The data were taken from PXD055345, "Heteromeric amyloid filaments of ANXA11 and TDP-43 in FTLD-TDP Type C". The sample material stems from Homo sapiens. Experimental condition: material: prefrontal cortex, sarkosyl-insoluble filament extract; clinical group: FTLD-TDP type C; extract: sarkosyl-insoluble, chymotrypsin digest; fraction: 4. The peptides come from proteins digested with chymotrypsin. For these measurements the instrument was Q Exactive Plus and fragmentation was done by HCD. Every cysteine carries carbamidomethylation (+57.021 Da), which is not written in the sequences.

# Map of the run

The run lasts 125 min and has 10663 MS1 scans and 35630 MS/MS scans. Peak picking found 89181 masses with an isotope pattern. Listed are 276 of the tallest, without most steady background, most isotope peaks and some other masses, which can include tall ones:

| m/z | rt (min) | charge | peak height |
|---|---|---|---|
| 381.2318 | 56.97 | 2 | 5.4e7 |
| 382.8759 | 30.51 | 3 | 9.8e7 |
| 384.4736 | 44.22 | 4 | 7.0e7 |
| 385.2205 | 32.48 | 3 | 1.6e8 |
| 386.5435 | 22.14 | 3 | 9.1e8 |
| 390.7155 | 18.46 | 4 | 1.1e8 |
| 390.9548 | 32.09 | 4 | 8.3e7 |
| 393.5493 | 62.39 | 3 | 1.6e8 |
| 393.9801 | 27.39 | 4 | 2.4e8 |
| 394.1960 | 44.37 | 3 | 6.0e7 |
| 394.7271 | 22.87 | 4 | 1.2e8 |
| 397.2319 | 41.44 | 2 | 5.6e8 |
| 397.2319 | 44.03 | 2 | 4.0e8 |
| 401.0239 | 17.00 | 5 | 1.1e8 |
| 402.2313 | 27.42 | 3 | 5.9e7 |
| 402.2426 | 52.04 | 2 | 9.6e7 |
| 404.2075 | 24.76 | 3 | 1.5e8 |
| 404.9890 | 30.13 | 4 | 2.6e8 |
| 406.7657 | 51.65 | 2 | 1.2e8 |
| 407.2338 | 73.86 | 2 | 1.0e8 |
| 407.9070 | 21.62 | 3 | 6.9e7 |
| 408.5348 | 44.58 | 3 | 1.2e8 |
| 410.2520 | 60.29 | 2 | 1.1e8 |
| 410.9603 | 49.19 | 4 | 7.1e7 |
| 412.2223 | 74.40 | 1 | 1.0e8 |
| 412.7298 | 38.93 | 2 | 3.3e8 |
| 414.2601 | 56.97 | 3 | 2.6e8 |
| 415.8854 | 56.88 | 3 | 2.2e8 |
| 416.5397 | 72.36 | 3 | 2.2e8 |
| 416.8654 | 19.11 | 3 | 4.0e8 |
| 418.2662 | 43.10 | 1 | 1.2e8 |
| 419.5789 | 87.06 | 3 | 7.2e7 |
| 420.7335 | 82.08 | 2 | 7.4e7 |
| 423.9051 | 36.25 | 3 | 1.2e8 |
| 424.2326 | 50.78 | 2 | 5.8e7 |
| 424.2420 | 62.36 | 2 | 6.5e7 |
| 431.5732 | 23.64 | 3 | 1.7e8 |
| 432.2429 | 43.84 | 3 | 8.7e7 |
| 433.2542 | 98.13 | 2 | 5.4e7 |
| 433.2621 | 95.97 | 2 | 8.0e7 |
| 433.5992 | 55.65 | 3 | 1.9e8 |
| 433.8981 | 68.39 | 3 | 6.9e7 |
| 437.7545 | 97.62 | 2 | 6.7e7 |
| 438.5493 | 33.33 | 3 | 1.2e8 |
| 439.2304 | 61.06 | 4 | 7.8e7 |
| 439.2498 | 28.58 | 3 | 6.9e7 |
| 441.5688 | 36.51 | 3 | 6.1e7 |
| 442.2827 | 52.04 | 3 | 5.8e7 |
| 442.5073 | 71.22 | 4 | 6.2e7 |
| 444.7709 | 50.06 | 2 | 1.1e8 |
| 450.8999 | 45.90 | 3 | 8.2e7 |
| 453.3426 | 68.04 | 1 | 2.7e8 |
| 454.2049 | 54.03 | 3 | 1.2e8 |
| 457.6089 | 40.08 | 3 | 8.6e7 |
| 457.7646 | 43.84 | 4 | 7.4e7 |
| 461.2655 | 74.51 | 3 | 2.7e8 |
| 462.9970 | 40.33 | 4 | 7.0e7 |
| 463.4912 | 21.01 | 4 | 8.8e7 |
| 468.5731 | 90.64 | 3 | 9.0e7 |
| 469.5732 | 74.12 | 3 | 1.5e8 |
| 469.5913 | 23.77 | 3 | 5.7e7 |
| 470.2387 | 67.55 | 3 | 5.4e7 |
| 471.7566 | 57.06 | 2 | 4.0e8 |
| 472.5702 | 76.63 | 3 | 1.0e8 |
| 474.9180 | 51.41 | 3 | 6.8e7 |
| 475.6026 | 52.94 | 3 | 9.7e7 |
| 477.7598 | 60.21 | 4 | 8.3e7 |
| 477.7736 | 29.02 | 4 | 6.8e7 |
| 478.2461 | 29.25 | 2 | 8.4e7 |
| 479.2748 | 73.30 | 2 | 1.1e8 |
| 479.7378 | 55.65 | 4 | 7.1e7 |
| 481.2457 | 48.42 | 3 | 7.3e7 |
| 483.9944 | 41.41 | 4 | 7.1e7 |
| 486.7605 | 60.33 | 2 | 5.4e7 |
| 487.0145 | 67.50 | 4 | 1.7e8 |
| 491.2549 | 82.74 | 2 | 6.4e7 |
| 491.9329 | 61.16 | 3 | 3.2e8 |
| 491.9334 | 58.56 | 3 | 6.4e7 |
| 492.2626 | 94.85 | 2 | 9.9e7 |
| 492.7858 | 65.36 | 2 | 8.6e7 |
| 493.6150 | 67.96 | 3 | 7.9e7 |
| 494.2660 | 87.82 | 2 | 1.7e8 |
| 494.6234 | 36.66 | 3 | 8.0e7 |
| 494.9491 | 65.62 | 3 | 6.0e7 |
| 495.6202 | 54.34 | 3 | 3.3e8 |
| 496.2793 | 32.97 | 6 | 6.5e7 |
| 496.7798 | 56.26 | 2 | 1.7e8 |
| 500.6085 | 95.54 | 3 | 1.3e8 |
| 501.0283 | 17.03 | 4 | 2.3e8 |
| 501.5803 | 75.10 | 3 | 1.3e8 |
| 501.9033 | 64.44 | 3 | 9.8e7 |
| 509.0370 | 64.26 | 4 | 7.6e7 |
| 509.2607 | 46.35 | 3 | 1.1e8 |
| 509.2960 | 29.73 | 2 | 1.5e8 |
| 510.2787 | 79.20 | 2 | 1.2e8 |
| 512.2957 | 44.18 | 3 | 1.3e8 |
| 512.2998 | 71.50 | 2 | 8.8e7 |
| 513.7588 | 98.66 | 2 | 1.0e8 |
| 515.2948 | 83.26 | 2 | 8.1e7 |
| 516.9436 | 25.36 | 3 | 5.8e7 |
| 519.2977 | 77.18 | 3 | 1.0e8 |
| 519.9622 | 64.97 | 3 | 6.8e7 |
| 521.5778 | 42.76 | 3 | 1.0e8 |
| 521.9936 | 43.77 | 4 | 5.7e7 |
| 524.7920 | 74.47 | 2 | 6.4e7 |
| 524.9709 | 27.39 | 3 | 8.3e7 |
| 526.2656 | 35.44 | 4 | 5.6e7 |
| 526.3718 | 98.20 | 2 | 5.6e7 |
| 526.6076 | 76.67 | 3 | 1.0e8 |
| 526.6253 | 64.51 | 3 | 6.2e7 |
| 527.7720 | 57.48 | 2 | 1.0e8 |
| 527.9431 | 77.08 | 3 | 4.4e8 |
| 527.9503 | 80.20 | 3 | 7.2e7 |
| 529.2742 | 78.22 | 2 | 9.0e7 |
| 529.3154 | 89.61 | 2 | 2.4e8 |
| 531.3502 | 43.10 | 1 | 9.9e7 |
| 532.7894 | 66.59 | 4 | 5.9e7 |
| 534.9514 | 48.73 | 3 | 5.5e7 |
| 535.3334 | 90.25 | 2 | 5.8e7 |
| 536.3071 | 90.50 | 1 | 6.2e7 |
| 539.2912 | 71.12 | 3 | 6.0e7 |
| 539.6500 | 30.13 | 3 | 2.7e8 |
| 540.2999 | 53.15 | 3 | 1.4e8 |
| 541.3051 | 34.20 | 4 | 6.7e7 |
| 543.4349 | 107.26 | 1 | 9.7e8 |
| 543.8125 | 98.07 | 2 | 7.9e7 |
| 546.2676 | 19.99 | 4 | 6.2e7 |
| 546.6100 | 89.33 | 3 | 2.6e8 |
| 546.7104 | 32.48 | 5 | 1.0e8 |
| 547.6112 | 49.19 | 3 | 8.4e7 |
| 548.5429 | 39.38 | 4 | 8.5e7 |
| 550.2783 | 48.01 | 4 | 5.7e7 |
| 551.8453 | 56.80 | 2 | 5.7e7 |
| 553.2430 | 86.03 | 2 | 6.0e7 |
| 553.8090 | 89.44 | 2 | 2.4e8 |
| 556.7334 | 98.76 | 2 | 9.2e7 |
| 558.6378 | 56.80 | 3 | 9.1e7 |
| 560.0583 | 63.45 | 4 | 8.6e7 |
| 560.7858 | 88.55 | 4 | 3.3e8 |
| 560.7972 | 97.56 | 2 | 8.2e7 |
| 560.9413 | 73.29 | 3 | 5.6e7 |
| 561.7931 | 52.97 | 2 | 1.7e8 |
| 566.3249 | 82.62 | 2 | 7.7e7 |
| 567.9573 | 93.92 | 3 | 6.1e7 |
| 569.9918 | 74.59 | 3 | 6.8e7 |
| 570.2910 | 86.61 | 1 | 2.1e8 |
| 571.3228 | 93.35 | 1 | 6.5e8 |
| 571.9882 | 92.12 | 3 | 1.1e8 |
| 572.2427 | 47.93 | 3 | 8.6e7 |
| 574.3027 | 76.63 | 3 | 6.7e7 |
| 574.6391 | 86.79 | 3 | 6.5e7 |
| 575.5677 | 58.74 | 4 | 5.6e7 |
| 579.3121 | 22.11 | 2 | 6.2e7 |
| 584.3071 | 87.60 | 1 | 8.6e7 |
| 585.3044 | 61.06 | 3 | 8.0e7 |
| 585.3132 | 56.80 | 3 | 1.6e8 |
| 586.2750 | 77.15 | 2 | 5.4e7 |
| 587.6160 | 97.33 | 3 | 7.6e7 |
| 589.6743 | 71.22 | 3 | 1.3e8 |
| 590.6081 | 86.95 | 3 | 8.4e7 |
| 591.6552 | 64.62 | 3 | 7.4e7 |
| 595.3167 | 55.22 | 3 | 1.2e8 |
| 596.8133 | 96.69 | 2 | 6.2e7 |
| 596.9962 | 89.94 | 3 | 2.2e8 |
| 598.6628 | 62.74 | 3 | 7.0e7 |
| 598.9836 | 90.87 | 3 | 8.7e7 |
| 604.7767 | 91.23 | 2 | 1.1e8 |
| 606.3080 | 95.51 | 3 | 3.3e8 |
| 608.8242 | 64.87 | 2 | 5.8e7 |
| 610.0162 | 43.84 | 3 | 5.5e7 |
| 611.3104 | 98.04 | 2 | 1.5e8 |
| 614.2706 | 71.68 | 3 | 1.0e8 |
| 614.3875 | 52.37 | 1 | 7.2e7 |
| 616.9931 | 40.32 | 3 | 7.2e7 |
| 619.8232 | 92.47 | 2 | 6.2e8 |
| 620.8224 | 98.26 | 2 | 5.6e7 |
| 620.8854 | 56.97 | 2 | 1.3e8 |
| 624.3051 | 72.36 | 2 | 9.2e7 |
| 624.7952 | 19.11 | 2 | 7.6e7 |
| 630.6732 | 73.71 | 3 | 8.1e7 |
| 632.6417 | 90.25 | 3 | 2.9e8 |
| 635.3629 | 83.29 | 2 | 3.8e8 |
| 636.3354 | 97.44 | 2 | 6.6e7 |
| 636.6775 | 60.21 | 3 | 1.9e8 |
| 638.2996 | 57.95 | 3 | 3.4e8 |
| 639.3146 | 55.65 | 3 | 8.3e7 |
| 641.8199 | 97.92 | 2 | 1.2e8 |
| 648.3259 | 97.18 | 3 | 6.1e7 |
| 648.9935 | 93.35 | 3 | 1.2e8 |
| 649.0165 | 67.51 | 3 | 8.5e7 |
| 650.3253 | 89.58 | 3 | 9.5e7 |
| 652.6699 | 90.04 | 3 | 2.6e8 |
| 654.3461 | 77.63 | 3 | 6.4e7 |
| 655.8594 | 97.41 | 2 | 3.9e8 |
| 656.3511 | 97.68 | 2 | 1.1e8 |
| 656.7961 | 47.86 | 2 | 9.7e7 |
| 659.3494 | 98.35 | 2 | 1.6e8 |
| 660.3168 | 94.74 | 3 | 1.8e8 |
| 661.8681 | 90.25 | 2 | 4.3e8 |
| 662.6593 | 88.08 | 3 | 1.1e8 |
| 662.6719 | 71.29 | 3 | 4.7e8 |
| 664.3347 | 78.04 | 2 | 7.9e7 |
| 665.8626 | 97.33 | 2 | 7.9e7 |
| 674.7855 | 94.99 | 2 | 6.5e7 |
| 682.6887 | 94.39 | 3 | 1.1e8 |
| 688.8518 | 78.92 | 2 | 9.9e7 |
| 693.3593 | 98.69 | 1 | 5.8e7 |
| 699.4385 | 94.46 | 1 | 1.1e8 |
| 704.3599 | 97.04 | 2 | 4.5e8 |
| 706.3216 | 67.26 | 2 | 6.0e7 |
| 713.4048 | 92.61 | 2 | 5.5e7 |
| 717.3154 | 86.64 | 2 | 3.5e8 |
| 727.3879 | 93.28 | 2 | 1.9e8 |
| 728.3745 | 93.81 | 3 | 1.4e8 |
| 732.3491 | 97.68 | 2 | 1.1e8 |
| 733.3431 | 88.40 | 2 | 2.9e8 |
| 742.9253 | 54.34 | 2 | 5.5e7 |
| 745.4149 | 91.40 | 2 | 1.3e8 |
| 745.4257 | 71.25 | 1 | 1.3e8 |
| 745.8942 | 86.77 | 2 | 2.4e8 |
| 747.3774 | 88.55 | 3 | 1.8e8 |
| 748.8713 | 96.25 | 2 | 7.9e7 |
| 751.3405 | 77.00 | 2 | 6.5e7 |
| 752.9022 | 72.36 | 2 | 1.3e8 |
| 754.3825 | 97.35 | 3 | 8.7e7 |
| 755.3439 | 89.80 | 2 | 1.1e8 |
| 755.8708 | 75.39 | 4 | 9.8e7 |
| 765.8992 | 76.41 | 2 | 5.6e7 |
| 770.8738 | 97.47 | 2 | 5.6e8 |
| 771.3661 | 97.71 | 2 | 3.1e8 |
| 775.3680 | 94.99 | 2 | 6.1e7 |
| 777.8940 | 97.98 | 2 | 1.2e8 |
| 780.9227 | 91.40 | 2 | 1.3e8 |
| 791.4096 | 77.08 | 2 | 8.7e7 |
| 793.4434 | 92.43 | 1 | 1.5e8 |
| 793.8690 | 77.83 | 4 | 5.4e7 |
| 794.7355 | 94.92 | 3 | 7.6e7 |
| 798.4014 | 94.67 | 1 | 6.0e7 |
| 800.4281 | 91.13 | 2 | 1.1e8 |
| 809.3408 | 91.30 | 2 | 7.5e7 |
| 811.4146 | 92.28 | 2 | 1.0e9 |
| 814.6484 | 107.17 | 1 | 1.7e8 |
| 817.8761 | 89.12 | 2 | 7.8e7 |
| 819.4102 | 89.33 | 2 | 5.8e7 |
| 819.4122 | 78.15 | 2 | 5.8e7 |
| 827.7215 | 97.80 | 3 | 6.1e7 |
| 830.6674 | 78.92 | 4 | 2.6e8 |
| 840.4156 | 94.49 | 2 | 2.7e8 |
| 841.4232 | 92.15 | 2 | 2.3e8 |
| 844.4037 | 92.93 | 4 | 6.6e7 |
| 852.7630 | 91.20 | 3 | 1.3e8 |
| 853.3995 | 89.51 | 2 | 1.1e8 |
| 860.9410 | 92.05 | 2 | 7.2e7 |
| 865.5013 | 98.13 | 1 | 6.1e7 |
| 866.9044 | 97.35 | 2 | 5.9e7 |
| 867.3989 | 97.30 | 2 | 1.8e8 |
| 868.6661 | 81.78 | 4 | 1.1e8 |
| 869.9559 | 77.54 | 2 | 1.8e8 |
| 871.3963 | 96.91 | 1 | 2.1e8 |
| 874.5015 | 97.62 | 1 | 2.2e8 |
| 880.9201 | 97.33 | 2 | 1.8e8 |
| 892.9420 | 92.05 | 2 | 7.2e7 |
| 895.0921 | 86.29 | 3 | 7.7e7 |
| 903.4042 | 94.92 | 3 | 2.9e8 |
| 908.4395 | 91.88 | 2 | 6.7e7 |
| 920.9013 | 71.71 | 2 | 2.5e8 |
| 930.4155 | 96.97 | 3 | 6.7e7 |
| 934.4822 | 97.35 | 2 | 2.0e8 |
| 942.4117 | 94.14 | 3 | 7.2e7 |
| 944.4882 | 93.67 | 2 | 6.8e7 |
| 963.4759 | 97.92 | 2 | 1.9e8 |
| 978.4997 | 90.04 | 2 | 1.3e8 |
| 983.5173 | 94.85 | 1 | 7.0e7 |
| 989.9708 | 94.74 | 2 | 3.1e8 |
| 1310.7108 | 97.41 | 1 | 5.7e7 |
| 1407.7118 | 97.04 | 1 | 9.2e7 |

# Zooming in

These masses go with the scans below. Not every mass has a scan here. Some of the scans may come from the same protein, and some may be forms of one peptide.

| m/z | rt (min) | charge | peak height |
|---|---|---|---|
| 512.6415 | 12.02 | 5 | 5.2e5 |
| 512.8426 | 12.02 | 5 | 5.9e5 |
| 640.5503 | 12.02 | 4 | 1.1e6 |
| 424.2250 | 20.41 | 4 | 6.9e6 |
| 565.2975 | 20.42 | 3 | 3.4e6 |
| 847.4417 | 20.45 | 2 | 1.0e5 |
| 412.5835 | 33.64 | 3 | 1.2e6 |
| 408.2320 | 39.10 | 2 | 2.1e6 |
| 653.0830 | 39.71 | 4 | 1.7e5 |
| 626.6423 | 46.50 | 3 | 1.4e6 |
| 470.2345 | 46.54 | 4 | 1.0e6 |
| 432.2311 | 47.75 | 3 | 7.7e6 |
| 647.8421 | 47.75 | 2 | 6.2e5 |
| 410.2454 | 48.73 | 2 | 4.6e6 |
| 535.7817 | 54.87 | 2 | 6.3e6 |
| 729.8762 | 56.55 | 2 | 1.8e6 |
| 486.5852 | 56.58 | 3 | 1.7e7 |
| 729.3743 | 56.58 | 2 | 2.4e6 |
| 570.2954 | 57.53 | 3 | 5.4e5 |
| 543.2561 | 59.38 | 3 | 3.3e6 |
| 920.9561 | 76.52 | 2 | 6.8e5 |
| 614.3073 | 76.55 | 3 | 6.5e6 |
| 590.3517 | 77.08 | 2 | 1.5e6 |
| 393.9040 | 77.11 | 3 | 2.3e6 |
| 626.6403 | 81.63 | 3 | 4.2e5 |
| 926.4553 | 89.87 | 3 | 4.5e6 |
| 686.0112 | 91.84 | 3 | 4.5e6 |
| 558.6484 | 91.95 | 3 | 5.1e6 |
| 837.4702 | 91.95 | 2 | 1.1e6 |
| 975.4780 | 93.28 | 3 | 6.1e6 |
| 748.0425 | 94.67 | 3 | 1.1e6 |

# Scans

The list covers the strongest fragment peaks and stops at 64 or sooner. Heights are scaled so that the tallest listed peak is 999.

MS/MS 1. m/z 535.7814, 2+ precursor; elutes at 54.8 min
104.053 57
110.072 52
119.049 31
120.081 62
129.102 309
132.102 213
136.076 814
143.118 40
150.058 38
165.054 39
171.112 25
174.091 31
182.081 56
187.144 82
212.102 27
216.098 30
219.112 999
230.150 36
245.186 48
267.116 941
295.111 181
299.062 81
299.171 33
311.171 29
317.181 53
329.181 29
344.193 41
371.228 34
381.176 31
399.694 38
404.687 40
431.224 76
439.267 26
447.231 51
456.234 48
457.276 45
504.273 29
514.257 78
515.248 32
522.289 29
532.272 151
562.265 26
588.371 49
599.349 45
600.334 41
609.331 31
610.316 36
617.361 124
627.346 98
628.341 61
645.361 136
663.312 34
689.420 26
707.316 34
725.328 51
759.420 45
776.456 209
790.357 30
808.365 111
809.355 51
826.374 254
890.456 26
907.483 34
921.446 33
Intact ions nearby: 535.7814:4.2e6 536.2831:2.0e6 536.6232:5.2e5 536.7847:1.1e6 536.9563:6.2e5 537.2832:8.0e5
Peak assignments: 104.05 immonium M, 132.10 y1, 136.08 immonium Y, 216.10 int. NT, 230.15 int. TK, 245.19 y2, 267.12 a2, 295.11 b2, 299.17 int. STK-H2O, 311.17 int. NTI-H2O, 317.18 int. STK, 329.18 int. NTI, 344.19 int. TKN, 404.69 b7-H2O++, 431.22 int. STKN, 457.28 int. KNTI, 588.37 y5, 689.42 y6, 707.32 b6-H2O, 725.33 b6, 759.42 y7-NH3, 776.46 y7, 808.37 b7-H2O, 809.36 b7-NH3, 826.37 b7, 907.48 y8, 921.45 b8-H2O
Candidates:
- YMSTKNTIL | 99%

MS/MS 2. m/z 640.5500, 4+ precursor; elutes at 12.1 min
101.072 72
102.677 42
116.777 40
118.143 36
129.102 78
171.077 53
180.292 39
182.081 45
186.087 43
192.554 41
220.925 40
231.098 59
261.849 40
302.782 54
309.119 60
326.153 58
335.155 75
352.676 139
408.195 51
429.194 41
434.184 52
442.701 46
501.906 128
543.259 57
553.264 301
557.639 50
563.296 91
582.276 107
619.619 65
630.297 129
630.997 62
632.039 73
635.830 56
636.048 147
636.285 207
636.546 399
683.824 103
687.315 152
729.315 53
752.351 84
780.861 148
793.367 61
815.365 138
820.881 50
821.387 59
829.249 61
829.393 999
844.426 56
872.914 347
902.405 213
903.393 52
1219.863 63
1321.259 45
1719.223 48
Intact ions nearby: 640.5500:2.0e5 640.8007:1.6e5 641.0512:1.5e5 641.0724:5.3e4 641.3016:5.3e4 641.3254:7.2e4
Peak assignments: 101.07 immonium Q, 182.08 y1, 186.09 int. QG, 335.16 b8-H2O++, 408.20 b9++, 442.70 b10-H2O++, 501.91 y14+++, 543.26 b6, 553.26 y16+++, 582.28 y17+++, 630.30 b7, 636.05 prec-H2O++++, 636.29 prec-NH3++++, 683.82 y13++, 687.32 b8, 752.35 y14++, 780.86 y15++, 793.37 b25+++, 815.37 b9, 820.88 y16-NH3++, 821.39 y16-NH3++ iso1, 829.39 y16++, 872.91 y17++, 902.41 b10, 903.39 b20-NH3++
Candidates:
- GRQGSGSGQSPGHGQRGSGSRQSPSY | 90%

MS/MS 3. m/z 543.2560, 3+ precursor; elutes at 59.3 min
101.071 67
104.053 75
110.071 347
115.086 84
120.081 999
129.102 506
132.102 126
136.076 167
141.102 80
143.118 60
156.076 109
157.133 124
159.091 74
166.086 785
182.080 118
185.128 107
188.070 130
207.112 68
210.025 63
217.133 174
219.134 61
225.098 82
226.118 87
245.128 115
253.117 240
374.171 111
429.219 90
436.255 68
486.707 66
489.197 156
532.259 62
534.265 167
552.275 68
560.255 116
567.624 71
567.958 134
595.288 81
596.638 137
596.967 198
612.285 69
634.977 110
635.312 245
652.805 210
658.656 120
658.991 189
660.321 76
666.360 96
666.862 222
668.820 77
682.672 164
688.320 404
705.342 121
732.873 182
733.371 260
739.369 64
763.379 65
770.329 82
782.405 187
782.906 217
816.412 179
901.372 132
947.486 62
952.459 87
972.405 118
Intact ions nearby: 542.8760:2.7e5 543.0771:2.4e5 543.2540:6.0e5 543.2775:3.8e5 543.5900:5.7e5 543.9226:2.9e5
Peak assignments: 101.07 immonium Q, 104.05 immonium M, 120.08 immonium F, 166.09 y1, 253.12 y2, 374.17 int. PFE, 429.22 b4, 489.20 int. PFED, 560.26 b5, 595.29 b10++, 652.81 b11++, 660.32 a6, 688.32 b6, 816.41 b7
Candidates:
- SRGQMQKPFEDASF | 99%

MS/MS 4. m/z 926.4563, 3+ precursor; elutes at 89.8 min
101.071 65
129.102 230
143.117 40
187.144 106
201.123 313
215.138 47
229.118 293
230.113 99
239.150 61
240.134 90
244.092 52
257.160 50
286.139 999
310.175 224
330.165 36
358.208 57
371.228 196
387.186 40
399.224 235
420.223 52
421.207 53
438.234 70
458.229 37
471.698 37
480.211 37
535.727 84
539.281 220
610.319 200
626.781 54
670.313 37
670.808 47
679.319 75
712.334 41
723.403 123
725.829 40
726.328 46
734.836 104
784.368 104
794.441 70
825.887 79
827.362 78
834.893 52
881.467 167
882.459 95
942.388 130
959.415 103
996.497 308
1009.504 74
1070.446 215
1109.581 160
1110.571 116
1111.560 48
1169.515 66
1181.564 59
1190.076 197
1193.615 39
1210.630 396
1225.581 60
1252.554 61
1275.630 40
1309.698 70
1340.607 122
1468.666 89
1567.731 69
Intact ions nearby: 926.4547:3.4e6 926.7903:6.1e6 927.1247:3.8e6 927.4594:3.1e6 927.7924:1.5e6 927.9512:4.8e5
Peak assignments: 101.07 immonium Q, 187.14 int. TI-CO, 201.12 a2, 215.14 int. TI, 229.12 b2, 230.11 int. QT, 244.09 int. DQ, 257.16 int. QK, 286.14 b3, 310.18 y2, 330.17 int. TID, 358.21 int. TQK, 371.23 a4, 387.19 int. IDSA, 399.22 b4, 420.22 y3-H2O, 421.21 y3-NH3, 438.23 y3, 539.28 y4, 610.32 b6, 670.81 b12++, 712.33 int. PNRDQT, 723.40 y6, 725.83 b13-H2O++, 726.33 b13-NH3++, 734.84 b13++, 784.37 b14++, 794.44 y7, 825.89 b15-H2O++, 834.89 b15++, 881.47 y8, 996.50 y9, 1009.50 b9, 1109.58 y10, 1181.56 y21-NH3++, 1190.08 y21++, 1210.63 y11, 1225.58 b11, 1309.70 y12, 1340.61 b12, 1468.67 b13, 1567.73 b14
Candidates:
- DLGLPNRDQTDDQVTIDSALATQKY | 99%

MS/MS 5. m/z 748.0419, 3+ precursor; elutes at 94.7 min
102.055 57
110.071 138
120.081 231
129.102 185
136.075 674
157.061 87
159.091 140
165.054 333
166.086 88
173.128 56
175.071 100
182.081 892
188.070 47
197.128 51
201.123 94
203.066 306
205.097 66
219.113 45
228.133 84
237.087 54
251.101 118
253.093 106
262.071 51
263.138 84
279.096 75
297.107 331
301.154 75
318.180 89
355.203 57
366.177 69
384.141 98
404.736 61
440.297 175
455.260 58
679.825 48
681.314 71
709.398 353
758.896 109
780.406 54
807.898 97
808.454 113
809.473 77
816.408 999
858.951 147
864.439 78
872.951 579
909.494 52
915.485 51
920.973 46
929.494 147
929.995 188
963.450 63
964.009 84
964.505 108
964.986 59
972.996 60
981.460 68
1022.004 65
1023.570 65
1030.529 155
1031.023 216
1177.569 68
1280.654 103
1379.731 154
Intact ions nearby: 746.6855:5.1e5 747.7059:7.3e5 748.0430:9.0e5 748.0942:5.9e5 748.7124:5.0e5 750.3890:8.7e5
Peak assignments: 102.06 immonium E, 110.07 immonium H, 136.08 immonium Y, 173.13 int. VT-CO, 175.07 int. SD-CO, 182.08 y1, 201.12 int. VT, 203.07 int. SD, 253.09 int. HD, 279.10 y2-H2O, 297.11 y2, 355.20 b7++, 366.18 int. EVH, 384.14 y3, 404.74 b8++, 440.30 b4, 455.26 b9++, 709.40 b7, 758.90 b14++, 807.90 b15-NH3++, 816.41 b15++, 864.44 b16-NH3++, 872.95 b16++, 920.97 b17-NH3++, 929.49 b17++, 930.00 b17++ iso1, 964.01 b18-H2O++, 964.51 b18-H2O++ iso1, 1022.00 b19-NH3++, 1030.53 b19++, 1031.02 b19++ iso1, 1280.65 b12, 1379.73 b13
Candidates:
- IRGLPGDVTNQEVHDLLSDY picked at isotope +1 | 99%

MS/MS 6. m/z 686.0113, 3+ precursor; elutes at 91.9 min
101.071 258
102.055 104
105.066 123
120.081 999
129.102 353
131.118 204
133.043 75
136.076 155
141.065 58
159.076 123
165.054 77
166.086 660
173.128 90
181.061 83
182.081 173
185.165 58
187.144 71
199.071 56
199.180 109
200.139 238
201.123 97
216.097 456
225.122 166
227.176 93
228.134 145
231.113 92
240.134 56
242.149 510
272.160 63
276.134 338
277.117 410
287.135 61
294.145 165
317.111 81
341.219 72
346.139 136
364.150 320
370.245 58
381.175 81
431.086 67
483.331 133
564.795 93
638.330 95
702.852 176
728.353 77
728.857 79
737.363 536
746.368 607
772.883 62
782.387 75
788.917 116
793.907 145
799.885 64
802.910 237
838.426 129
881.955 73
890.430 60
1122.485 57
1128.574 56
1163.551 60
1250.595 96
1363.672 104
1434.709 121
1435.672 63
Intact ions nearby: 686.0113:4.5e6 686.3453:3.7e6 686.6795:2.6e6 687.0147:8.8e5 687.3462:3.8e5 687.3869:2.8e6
Peak assignments: 101.07 immonium Q, 102.06 immonium E, 120.08 immonium F, 141.07 int. AS-H2O, 159.08 int. AS, 166.09 y1, 173.13 int. SL-CO, 201.12 int. SL, 216.10 int. SQ, 225.12 b2-NH3, 242.15 b2, 272.16 int. SLA, 276.13 y2-H2O, 277.12 y2-NH3, 287.14 int. ASQ, 294.15 y2, 341.22 b6-NH3++, 364.15 y3-NH3, 370.25 b3, 381.18 y3, 483.33 b4, 564.80 b10++, 638.33 b11++, 702.85 b12++, 737.36 b13-H2O++, 746.37 b13++, 793.91 b14-H2O++, 802.91 b14++, 838.43 b15++, 881.96 b16++, 1128.57 b10
Candidates:
- IQKIKSGEEDFESLASQF | 99%

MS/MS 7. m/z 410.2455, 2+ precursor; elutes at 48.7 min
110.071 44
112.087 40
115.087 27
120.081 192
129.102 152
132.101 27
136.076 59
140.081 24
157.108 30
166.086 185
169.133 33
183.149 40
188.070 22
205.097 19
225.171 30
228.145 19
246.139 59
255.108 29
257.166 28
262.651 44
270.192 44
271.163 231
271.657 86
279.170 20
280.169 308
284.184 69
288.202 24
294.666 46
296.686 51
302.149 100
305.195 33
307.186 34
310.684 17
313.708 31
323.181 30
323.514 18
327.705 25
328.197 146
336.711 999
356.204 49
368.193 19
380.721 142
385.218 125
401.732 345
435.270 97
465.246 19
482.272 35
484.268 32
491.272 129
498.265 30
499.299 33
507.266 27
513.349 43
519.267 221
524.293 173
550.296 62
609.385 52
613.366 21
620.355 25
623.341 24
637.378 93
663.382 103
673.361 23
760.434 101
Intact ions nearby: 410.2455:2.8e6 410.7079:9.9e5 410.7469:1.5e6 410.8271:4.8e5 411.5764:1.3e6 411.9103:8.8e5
Peak assignments: 112.09 immonium R-NH3, 120.08 immonium F, 166.09 y1, 262.65 b5-NH3++, 271.16 b5++, 279.17 y2, 327.71 b6++, 328.20 b3, 368.19 b4-NH3, 385.22 b4, 401.73 prec-NH3++, 435.27 y3, 524.29 b5-NH3, 620.36 y5, 637.38 b6-NH3
Candidates:
- KAQGRIF | 80%
- RAQGKLF | 10%
Another sequence also explains some of the peaks.

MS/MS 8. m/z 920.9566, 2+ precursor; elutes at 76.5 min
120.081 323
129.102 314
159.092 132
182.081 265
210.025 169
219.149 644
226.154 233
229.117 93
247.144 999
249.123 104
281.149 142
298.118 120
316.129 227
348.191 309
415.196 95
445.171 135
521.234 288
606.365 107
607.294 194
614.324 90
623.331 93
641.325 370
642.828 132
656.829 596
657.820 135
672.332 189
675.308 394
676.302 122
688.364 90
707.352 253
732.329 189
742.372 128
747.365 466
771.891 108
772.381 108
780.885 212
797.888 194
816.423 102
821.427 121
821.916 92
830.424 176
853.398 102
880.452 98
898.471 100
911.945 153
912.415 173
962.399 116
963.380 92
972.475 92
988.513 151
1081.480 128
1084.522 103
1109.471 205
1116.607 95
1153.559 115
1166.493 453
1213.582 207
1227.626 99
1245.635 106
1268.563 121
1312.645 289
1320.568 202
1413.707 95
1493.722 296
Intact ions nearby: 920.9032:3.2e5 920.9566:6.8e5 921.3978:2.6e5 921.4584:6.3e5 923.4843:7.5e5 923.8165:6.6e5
Peak assignments: 120.08 immonium F, 159.09 immonium W, 182.08 y1, 219.15 a2, 226.15 int. PK, 229.12 int. EV, 247.14 b2, 249.12 int. FT, 281.15 y2, 298.12 int. EW-H2O, 316.13 int. EW, 348.19 b3, 415.20 int. WEV, 445.17 int. EWE, 614.32 b12-H2O++, 623.33 b12++, 688.36 b6, 707.35 b13-H2O++, 747.37 y13++, 771.89 b14-H2O++, 772.38 b14-NH3++, 780.89 b14++, 797.89 y14++, 821.92 b15-NH3++, 830.42 b15++, 853.40 y6, 911.95 prec-H2O++, 988.51 b10, 1116.61 b11, 1153.56 y10, 1227.63 b12-H2O, 1245.64 b12, 1268.56 y11, 1413.71 b13-H2O, 1493.72 y13
Candidates:
- VFTPKDGSGVKEWEVY | 99%

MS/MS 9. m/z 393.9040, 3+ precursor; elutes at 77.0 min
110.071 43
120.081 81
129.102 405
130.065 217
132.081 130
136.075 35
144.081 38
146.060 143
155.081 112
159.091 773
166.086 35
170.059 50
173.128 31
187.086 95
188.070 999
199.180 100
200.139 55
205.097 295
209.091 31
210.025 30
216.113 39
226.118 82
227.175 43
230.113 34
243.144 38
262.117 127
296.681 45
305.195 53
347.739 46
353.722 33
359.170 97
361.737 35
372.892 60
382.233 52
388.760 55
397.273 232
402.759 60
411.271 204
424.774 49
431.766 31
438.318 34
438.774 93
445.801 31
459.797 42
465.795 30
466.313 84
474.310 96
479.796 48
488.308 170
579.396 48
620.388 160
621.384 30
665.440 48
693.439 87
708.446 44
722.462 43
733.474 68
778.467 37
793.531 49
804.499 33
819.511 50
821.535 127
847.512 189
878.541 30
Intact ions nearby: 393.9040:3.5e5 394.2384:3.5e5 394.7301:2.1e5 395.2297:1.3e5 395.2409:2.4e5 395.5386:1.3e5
Peak assignments: 159.09 immonium W, 187.09 y1-H2O, 205.10 y1, 226.12 b2-NH3, 243.14 b2, 262.12 y2, 296.68 b5-NH3++, 305.20 b5++, 359.17 y3, 361.74 b6++, 402.76 b7-NH3++, 411.27 b7++, 459.80 b8++, 466.31 int. PRLV, 479.80 b9-NH3++, 488.31 b9++, 620.39 int. PRLVPG, 722.46 b6, 821.54 b7
Candidates:
- KNIPRLVPGW | 99%

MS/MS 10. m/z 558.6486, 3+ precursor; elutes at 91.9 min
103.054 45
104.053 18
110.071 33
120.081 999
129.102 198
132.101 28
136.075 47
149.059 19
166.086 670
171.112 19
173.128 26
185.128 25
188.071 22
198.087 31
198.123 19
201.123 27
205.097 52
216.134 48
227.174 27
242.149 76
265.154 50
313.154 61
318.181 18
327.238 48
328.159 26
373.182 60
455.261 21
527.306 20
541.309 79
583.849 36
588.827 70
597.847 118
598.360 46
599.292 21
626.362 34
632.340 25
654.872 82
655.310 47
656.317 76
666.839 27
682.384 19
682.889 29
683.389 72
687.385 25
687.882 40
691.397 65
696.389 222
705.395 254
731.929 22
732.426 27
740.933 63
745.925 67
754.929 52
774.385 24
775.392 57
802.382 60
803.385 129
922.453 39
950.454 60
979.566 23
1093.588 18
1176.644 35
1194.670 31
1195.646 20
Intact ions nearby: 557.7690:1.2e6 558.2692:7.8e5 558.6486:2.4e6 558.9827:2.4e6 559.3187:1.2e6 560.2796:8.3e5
Peak assignments: 120.08 immonium F, 166.09 y1, 171.11 int. LG, 173.13 int. TV-CO, 198.12 b2-H2O, 201.12 int. TV, 216.13 b2, 227.17 int. IL, 265.15 y2, 541.31 b10++, 597.85 b11++, 626.36 b12++, 654.87 b13++, 696.39 b14-H2O++, 705.40 b14++, 745.93 b15-H2O++, 754.93 b15++
Candidates:
- KSPNGTIRNILGGTVF | 90%

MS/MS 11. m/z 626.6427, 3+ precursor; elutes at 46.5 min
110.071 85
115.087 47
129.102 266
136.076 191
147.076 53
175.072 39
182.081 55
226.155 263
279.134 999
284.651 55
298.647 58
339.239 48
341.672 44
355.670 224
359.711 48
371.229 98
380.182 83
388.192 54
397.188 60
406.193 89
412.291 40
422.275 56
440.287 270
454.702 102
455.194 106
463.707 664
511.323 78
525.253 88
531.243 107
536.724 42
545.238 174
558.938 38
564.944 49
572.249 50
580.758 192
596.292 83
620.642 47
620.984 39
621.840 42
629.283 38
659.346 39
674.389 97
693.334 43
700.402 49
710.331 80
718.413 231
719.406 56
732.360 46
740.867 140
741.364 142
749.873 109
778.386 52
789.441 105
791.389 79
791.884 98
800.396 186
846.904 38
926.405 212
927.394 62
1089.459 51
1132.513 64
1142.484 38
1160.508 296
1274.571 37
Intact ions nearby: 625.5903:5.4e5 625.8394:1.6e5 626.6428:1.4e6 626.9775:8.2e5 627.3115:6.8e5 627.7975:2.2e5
Peak assignments: 110.07 immonium H, 136.08 immonium Y, 147.08 a2, 175.07 b2, 182.08 y1, 226.16 int. PK, 279.13 y2, 298.65 b6++, 339.24 int. PKL, 355.67 b7++, 359.71 y6++, 380.18 y3, 388.19 b4, 397.19 b8-H2O++, 406.19 b8++, 440.29 int. PKLT, 454.70 b9-H2O++, 455.19 b9-NH3++, 463.71 b9++, 525.25 b5, 536.72 b10-NH3++, 545.24 b10++, 572.25 b11-NH3++, 580.76 b11++, 596.29 b6, 620.64 prec-H2O+++, 629.28 b12++, 693.33 b13++, 700.40 y6-H2O, 710.33 b7, 718.41 y6, 740.87 b14-H2O++, 741.36 b14-NH3++, 749.87 b14++, 789.44 y7, 791.39 b15-H2O++, 791.88 b15-NH3++, 800.40 b15++, 926.41 b9, 1089.46 b10, 1132.51 a11, 1160.51 b11
Candidates:
- SSGRHANTDYAPKLTPY | 99%

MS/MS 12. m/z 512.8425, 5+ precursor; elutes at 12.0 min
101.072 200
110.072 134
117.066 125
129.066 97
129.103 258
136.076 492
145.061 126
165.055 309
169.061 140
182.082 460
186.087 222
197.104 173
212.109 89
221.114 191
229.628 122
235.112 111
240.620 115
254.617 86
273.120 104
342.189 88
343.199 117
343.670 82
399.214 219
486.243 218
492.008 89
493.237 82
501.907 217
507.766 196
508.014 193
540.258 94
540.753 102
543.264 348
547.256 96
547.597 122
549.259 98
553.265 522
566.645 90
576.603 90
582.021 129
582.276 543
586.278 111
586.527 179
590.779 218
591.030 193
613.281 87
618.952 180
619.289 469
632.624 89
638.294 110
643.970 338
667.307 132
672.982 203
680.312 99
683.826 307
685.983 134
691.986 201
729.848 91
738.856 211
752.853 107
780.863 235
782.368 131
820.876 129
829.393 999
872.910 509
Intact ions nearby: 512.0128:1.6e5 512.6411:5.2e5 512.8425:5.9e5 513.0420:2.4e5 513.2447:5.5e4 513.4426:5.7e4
Peak assignments: 101.07 immonium Q, 110.07 immonium H, 117.07 int. GS-CO, 136.08 immonium Y, 145.06 int. GS, 182.08 y1, 186.09 int. QG, 197.10 b2-NH3, 235.11 b5-NH3++, 273.12 int. QGS, 342.19 b3, 399.21 b4, 486.24 b5, 501.91 y14+++, 543.26 b6, 553.27 y16+++, 582.28 y17+++, 643.97 y19+++, 672.98 y20+++, 683.83 y13++, 691.99 y21+++, 780.86 y15++, 820.88 y16-NH3++, 829.39 y16++, 872.91 y17++
Candidates:
- GRQGSGSGQSPGHGQRGSGSRQSPSY picked at isotope +1 | 90%

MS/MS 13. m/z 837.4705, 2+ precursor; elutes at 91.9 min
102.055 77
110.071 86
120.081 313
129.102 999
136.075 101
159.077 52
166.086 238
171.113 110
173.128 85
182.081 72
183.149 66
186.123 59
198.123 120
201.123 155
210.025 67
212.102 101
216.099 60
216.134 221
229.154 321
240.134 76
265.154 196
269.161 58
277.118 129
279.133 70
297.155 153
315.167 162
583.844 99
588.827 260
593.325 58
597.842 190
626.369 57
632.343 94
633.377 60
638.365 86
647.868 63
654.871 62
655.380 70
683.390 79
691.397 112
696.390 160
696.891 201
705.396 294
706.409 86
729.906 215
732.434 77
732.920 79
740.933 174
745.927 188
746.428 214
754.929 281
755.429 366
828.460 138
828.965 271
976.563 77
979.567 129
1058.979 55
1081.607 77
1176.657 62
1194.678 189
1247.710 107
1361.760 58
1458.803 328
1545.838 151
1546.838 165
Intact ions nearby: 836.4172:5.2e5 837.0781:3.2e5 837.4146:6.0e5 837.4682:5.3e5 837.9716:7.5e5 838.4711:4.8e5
Same neutral mass as scan 10, in a different charge state and at about the same time. Shared peaks include that scan's b2, b11++, b13++, b14++, b15++, y1 and y2.
Peak assignments: 120.08 immonium F, 159.08 int. GT, 166.09 y1, 171.11 int. LG, 173.13 int. TV-CO, 198.12 b2-H2O, 201.12 int. TV, 212.10 int. PN, 216.10 int. GGT, 216.13 b2, 265.15 y2, 315.17 int. GGTV, 593.33 y6, 597.84 b11++, 654.87 b13++, 696.39 b14-H2O++, 696.89 b14-NH3++, 705.40 b14++, 706.41 y7, 729.91 y14++, 745.93 b15-H2O++, 746.43 b15-H2O++ iso1, 754.93 b15++, 755.43 b15++ iso1, 828.46 prec-H2O++, 828.97 prec-NH3++, 976.56 y9, 1081.61 b10, 1194.68 b11, 1247.71 y12, 1361.76 y13, 1458.80 y14, 1545.84 y15, 1546.84 y15 iso1
Candidates:
- KSPNGTIRNILGGTVF | 99%

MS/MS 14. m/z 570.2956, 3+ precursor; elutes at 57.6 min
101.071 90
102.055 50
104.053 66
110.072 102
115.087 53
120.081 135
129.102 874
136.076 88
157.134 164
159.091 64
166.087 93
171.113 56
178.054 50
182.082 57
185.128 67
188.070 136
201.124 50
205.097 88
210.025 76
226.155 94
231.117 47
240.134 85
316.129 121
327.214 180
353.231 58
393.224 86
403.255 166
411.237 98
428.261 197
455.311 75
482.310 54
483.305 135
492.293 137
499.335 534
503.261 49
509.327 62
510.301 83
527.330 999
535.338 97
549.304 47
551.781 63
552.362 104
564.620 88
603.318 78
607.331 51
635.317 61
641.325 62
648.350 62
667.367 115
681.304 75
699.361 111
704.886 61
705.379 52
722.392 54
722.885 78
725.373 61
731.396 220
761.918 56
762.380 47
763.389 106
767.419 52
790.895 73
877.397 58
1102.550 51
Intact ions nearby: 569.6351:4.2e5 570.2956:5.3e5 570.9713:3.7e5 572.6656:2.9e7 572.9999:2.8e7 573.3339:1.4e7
Peak assignments: 102.06 immonium E, 104.05 immonium M, 120.08 immonium F, 159.09 immonium W, 205.10 y1, 316.13 y2-H2O, 551.78 y10++, 564.62 prec-NH3+++, 607.33 b5, 725.37 y13++, 762.38 y7, 790.90 y14++, 1102.55 y10
Candidates:
- KMVFTPKDGSGVKEW | 90%

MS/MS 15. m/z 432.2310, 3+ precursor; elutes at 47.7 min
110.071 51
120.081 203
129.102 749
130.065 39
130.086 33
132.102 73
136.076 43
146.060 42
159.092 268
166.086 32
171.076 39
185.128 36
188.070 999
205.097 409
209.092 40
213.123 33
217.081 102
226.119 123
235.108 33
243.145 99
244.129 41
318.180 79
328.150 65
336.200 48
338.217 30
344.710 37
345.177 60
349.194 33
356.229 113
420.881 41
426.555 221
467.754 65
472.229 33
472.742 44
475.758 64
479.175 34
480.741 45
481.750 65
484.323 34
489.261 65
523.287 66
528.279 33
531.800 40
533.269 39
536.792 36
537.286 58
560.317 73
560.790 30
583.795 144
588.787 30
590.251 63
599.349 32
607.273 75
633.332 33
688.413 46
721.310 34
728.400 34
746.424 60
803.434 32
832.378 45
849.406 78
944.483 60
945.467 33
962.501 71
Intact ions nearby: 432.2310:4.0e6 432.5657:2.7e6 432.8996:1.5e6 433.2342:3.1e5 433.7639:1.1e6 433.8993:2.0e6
Peak assignments: 120.08 immonium F, 159.09 immonium W, 205.10 y1, 213.12 b2-NH3, 318.18 y2, 328.15 b3-NH3, 336.20 y5-NH3++, 344.71 y5++, 345.18 b3, 356.23 int. NKI, 426.56 prec-NH3+++, 475.76 y7++, 479.18 int. TDFD, 480.74 b8-NH3++, 484.32 int. KNKI, 489.26 b8++, 533.27 y8++, 536.79 b9-H2O++, 537.29 b9-NH3++, 560.32 y4, 583.80 y9++, 590.25 b5-NH3, 607.27 b5, 688.41 y5, 803.43 y6, 832.38 b7-NH3, 849.41 b7
Candidates:
- KTDFDKNKIW | 99%

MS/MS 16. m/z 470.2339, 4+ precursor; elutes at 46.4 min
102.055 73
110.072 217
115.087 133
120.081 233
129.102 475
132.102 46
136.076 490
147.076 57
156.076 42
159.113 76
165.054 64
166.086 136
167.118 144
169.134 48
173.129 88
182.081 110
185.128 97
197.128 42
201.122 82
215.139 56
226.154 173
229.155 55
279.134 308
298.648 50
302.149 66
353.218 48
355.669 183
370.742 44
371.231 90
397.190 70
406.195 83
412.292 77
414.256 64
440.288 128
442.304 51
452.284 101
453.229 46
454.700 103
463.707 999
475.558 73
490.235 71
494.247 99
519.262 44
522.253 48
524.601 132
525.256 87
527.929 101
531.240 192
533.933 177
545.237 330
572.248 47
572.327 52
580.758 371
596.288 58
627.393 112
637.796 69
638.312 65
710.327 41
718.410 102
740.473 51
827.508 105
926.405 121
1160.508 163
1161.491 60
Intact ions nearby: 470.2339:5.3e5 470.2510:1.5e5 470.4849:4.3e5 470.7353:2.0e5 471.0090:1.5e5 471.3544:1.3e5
The same neutral mass as scan 11, at another charge and at about the same time. The peaks in common include scan 11's b9, b9++, b10++, b11, b11++, y1, y2 and y6.
Peak assignments: 110.07 immonium H, 136.08 immonium Y, 147.08 a2, 182.08 y1, 197.13 int. LT-H2O, 215.14 int. LT, 226.15 int. PK, 279.13 y2, 298.65 b6++, 355.67 b7++, 397.19 b8-H2O++, 406.20 b8++, 440.29 int. PKLT, 454.70 b9-H2O++, 463.71 b9++, 525.26 b5, 533.93 b15+++, 545.24 b10++, 572.25 b11-NH3++, 580.76 b11++, 596.29 b6, 710.33 b7, 718.41 y6, 926.41 b9, 1160.51 b11
Candidates:
- SSGRHANTDYAPKLTPY | 99%

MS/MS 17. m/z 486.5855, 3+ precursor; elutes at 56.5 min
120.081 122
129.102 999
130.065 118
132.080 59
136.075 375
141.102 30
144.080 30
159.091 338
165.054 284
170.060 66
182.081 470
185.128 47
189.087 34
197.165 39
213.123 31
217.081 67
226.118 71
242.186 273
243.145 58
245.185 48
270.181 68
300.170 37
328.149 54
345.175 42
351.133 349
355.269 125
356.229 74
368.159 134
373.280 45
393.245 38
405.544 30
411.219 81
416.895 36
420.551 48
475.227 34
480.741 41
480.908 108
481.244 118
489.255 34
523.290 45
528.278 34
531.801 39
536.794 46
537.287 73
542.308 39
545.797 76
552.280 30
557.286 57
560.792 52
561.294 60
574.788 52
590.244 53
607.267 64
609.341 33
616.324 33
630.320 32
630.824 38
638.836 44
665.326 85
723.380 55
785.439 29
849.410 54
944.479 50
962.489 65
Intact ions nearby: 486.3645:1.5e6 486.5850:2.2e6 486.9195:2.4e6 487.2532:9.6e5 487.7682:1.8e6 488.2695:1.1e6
Compared with scan 15, the neutral mass is about 163.06 Da heavier. The peaks in common include scan 15's b3, b5, b7 and b8++. Shifted by that mass, divided by the ion's charge: scan 15's y1 to 368.16 (y2 here), y2 to 481.24 (y3 here), y4 to 723.38 (y5 here), y7++ to 557.29 (y8++ here), y9++ to 665.33 (y10++ here).
Peak assignments: 120.08 immonium F, 136.08 immonium Y, 159.09 immonium W, 182.08 y1, 189.09 int. TD-CO, 213.12 b2-NH3, 217.08 int. TD, 242.19 int. KI, 243.15 int. KN, 300.17 int. IW, 328.15 b3-NH3, 345.18 b3, 356.23 int. NKI, 368.16 y2, 480.74 b8-NH3++, 480.91 prec-NH3+++, 481.24 y3, 489.26 b8++, 536.79 b9-H2O++, 537.29 b9-NH3++, 542.31 int. NKIW, 545.80 b9++, 557.29 y8++, 590.24 b5-NH3, 607.27 b5, 609.34 y4, 630.32 b10-NH3++, 630.82 b10-NH3++ iso1, 638.84 b10++, 665.33 y10++, 723.38 y5, 849.41 b7
Candidates:
- KTDFDKNKIWY | 99%

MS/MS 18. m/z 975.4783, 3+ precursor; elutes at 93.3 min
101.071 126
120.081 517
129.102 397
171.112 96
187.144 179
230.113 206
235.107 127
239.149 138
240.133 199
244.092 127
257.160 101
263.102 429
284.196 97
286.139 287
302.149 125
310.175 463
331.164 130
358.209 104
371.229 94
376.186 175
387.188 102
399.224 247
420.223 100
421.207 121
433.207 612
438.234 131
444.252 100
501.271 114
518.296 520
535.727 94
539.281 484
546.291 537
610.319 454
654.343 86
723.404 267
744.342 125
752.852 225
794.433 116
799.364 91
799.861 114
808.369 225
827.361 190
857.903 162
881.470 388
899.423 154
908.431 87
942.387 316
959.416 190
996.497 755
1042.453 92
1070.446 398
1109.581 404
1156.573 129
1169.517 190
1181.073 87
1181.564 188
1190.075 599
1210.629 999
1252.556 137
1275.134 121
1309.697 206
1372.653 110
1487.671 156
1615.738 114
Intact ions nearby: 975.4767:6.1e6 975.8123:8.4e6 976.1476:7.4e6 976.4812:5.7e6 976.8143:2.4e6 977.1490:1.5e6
Compared with scan 4, the neutral mass is about 147.07 Da heavier. Recurring here: scan 4's y6, y7, y8, y9, y10, y11, y12 and y21++. Shifted by that mass: scan 4's b2 to 376.19 (b3 here), b3 to 433.21 (b4 here), b4 to 546.29 (b5 here), b9 to 1156.57 (b10 here), b11 to 1372.65 (b12 here).
Peak assignments: 101.07 immonium Q, 120.08 immonium F, 171.11 int. LG, 230.11 int. QT, 235.11 a2, 244.09 int. DQ, 257.16 int. QK, 263.10 b2, 284.20 int. LGL, 286.14 int. DLG, 310.18 y2, 358.21 int. TQK, 376.19 b3, 387.19 int. IDSA, 399.22 int. DLGL, 420.22 y3-H2O, 421.21 y3-NH3, 433.21 b4, 438.23 y3, 518.30 a5, 539.28 y4, 546.29 b5, 610.32 y5, 723.40 y6, 744.34 b13++, 794.43 y7, 799.36 b14-H2O++, 799.86 b14-NH3++, 808.37 b14++, 857.90 b15++, 881.47 y8, 899.42 b16-H2O++, 908.43 b16++, 996.50 y9, 1109.58 y10, 1156.57 b10, 1181.07 y21-H2O++, 1181.56 y21-NH3++, 1190.08 y21++, 1210.63 y11, 1275.13 y23++, 1309.70 y12, 1372.65 b12, 1487.67 b13, 1615.74 b14
Candidates:
- FDLGLPNRDQTDDQVTIDSALATQKY | 99%

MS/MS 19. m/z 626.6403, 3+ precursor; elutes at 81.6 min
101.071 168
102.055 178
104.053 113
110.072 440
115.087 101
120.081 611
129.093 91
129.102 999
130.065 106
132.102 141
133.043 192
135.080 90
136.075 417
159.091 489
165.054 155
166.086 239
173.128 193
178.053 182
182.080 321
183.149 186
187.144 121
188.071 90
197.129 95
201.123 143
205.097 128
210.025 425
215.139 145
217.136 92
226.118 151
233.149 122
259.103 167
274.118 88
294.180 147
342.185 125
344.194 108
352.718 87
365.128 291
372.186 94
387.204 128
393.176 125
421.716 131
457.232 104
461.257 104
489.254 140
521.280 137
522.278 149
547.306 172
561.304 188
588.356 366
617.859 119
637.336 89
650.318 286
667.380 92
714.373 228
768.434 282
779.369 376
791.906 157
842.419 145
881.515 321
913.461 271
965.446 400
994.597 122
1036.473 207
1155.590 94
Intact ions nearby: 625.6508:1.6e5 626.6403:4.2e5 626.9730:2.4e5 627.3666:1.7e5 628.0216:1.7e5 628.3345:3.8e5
Peak assignments: 101.07 immonium Q, 102.06 immonium E, 120.08 immonium F, 159.09 immonium W, 166.09 y1, 342.19 b3, 421.72 b7++, 457.23 b8++, 461.26 a4, 489.25 b4, 521.28 y4, 650.32 y5, 714.37 b6, 779.37 y6, 842.42 b7, 913.46 b8, 965.45 y7, 1036.47 y8
Candidates:
- ANRFPQQAWEEARQF | 99%

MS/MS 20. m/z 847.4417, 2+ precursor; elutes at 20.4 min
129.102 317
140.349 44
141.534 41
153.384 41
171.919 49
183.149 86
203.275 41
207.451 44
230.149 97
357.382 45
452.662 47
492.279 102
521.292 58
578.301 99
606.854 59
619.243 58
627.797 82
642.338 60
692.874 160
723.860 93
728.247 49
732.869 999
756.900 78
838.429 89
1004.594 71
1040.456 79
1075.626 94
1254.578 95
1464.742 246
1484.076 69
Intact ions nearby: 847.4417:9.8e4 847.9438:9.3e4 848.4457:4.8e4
Peak assignments: 230.15 b2, 606.85 b11++, 619.24 y5, 627.80 y11++, 692.87 b13++, 723.86 y13-H2O++, 732.87 y13++, 756.90 b14++, 838.43 prec-H2O++, 1004.59 b9, 1040.46 y9, 1075.63 b10, 1254.58 y11, 1464.74 y13
Candidates:
- TKPITIGRHAHGDQY | 99%

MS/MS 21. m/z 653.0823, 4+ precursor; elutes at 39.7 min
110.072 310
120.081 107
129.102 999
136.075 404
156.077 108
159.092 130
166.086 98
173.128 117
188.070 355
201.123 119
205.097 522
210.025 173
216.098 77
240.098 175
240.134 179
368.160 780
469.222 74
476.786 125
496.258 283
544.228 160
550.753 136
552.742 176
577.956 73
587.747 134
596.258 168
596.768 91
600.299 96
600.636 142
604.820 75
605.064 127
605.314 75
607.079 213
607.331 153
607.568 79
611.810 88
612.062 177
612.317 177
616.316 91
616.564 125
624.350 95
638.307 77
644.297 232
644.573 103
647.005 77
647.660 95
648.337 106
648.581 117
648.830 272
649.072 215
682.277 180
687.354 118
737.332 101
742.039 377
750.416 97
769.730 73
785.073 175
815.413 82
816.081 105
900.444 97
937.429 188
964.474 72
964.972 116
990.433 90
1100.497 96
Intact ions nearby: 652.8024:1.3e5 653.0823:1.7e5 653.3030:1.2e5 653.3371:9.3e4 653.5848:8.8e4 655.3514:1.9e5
Peak assignments: no ion series assigned
Candidates: unknown

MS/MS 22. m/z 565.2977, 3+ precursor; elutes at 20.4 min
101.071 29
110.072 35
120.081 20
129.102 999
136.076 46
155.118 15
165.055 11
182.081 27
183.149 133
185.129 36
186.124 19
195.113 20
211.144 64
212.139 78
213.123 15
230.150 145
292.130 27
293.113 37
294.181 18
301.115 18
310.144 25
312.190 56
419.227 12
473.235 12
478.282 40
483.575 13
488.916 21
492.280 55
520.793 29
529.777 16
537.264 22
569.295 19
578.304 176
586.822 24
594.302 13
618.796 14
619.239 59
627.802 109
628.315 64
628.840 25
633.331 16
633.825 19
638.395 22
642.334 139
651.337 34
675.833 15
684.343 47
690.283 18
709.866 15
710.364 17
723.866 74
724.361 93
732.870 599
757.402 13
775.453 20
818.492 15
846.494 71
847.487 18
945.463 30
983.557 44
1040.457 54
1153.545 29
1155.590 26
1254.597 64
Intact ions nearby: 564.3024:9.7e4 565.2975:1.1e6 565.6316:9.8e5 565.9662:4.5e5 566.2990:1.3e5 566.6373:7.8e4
The same neutral mass as scan 20, in a different charge state and at about the same time. Shared peaks include that scan's b2, y9, y11, y11++ and y13++.
Peak assignments: 101.07 immonium Q, 110.07 immonium H, 136.08 immonium Y, 182.08 y1, 212.14 b2-H2O, 213.12 b2-NH3, 230.15 b2, 292.13 y2-H2O, 293.11 y2-NH3, 294.18 int. PIT-H2O, 301.12 int. GDQ, 312.19 int. PIT, 488.92 y13+++, 618.80 y11-H2O++, 627.80 y11++, 638.40 int. PITIGR, 675.83 y12-NH3++, 684.34 y12++, 690.28 y6, 723.87 y13-H2O++, 724.36 y13-NH3++, 732.87 y13++, 1040.46 y9, 1153.55 y10, 1254.60 y11
Candidates:
- TKPITIGRHAHGDQY | 99%

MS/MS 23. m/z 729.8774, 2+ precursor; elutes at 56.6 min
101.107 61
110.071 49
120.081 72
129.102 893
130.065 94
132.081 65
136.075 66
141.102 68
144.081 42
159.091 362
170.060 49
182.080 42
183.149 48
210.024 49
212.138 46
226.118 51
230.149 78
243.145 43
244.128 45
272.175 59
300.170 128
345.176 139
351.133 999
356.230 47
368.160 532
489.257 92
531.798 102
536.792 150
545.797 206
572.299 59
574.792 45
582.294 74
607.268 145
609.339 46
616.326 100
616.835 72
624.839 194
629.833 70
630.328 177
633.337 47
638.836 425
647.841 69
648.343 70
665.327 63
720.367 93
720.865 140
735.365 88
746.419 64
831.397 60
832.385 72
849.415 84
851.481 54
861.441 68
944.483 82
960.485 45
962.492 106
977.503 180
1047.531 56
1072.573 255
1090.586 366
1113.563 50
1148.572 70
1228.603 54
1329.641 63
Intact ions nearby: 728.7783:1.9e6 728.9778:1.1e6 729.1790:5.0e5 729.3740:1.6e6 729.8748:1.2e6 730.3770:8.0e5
Peak assignments: 101.11 a1, 120.08 immonium F, 136.08 immonium Y, 159.09 immonium W, 182.08 y1, 212.14 b2-H2O, 230.15 b2, 243.15 int. KN, 244.13 int. DK, 272.18 int. IW-CO, 300.17 int. IW, 345.18 b3, 356.23 int. NKI, 368.16 y2, 489.26 b8++, 536.79 b9-H2O++, 545.80 b9++, 607.27 b5, 609.34 y4, 629.83 b10-H2O++, 630.33 b10-NH3++, 638.84 b10++, 665.33 y10++, 720.37 prec-H2O++, 720.87 prec-NH3++, 735.37 b6, 831.40 b7-H2O, 832.39 b7-NH3, 849.42 b7, 851.48 y6, 960.49 b8-NH3, 977.50 b8, 1072.57 b9-H2O, 1090.59 b9, 1113.56 y8, 1228.60 y9, 1329.64 y10
Candidates:
- KTDFDKNKIWY picked at isotope +1 | 99%

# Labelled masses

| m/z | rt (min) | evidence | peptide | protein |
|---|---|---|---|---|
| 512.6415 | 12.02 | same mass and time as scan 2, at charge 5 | GRQGSGSGQSPGHGQRGSGSRQSPSY | HRNR, a contaminant |
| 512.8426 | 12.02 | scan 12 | GRQGSGSGQSPGHGQRGSGSRQSPSY picked at isotope +1 | HRNR, a contaminant |
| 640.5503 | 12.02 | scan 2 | GRQGSGSGQSPGHGQRGSGSRQSPSY | HRNR, a contaminant |
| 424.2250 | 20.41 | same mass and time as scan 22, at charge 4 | TKPITIGRHAHGDQY | IDH2 |
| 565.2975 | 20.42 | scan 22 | TKPITIGRHAHGDQY | IDH2 |
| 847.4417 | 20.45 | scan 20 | TKPITIGRHAHGDQY | IDH2 |
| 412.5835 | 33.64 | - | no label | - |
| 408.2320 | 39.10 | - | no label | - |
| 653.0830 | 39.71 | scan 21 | no label | - |
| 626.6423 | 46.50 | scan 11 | SSGRHANTDYAPKLTPY | SCAPER |
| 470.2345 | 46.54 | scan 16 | SSGRHANTDYAPKLTPY | SCAPER |
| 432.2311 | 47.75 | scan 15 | KTDFDKNKIW | IDH2 |
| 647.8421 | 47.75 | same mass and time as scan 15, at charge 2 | KTDFDKNKIW | IDH2 |
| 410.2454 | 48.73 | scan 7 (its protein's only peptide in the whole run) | KAQGRIF (uncertain) | IGF2BP2, if the peptide is right (rests on one peptide) |
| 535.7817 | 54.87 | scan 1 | YMSTKNTIL | IDH2 |
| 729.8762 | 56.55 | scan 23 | KTDFDKNKIWY picked at isotope +1 | IDH2 |
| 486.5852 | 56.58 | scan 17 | KTDFDKNKIWY | IDH2 |
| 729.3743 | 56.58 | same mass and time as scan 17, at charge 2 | KTDFDKNKIWY | IDH2 |
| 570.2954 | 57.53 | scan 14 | KMVFTPKDGSGVKEW | IDH2 |
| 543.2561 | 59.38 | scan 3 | SRGQMQKPFEDASF | PIN1 |
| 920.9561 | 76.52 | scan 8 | VFTPKDGSGVKEWEVY | IDH2 |
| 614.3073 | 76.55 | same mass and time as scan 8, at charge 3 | VFTPKDGSGVKEWEVY | IDH2 |
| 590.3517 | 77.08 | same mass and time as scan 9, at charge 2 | KNIPRLVPGW | IDH2 |
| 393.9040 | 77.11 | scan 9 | KNIPRLVPGW | IDH2 |
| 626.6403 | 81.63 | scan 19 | ANRFPQQAWEEARQF | SCAPER |
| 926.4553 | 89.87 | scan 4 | DLGLPNRDQTDDQVTIDSALATQKY | IDH2 |
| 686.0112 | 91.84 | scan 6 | IQKIKSGEEDFESLASQF | PIN1 |
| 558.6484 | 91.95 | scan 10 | KSPNGTIRNILGGTVF | IDH2 (or a close relative) |
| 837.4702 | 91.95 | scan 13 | KSPNGTIRNILGGTVF | IDH2 (or a close relative) |
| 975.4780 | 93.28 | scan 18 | FDLGLPNRDQTDDQVTIDSALATQKY | IDH2 |
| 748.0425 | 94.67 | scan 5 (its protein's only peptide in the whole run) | IRGLPGDVTNQEVHDLLSDY picked at isotope +1 | RAVER1 (rests on one peptide) |

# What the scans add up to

- Scans 1, 4, 8, 9, 10, 13, 14, 15, 17, 18, 20, 22 and 23: 10 peptides of Isocitrate dehydrogenase [NADP], mitochondrial (IDH2, P48735). These scans cover residues 82-107, 133-148, 155-179, 193-210, 247-255 and 275-285 of its 452 residues. 1 of the peptides could also come from a close relative.
- Scans 3 and 6: 2 peptides of Peptidyl-prolyl cis-trans isomerase NIMA-interacting 1 (PIN1, Q13526). These scans cover residues 93-110 and 126-139 of its 163 residues.
- Scans 11, 16 and 19: 2 peptides of S phase cyclin A-associated protein in the endoplasmic reticulum (SCAPER, Q9BY12). These scans cover residues 772-788 and 1379-1393 of its 1400 residues.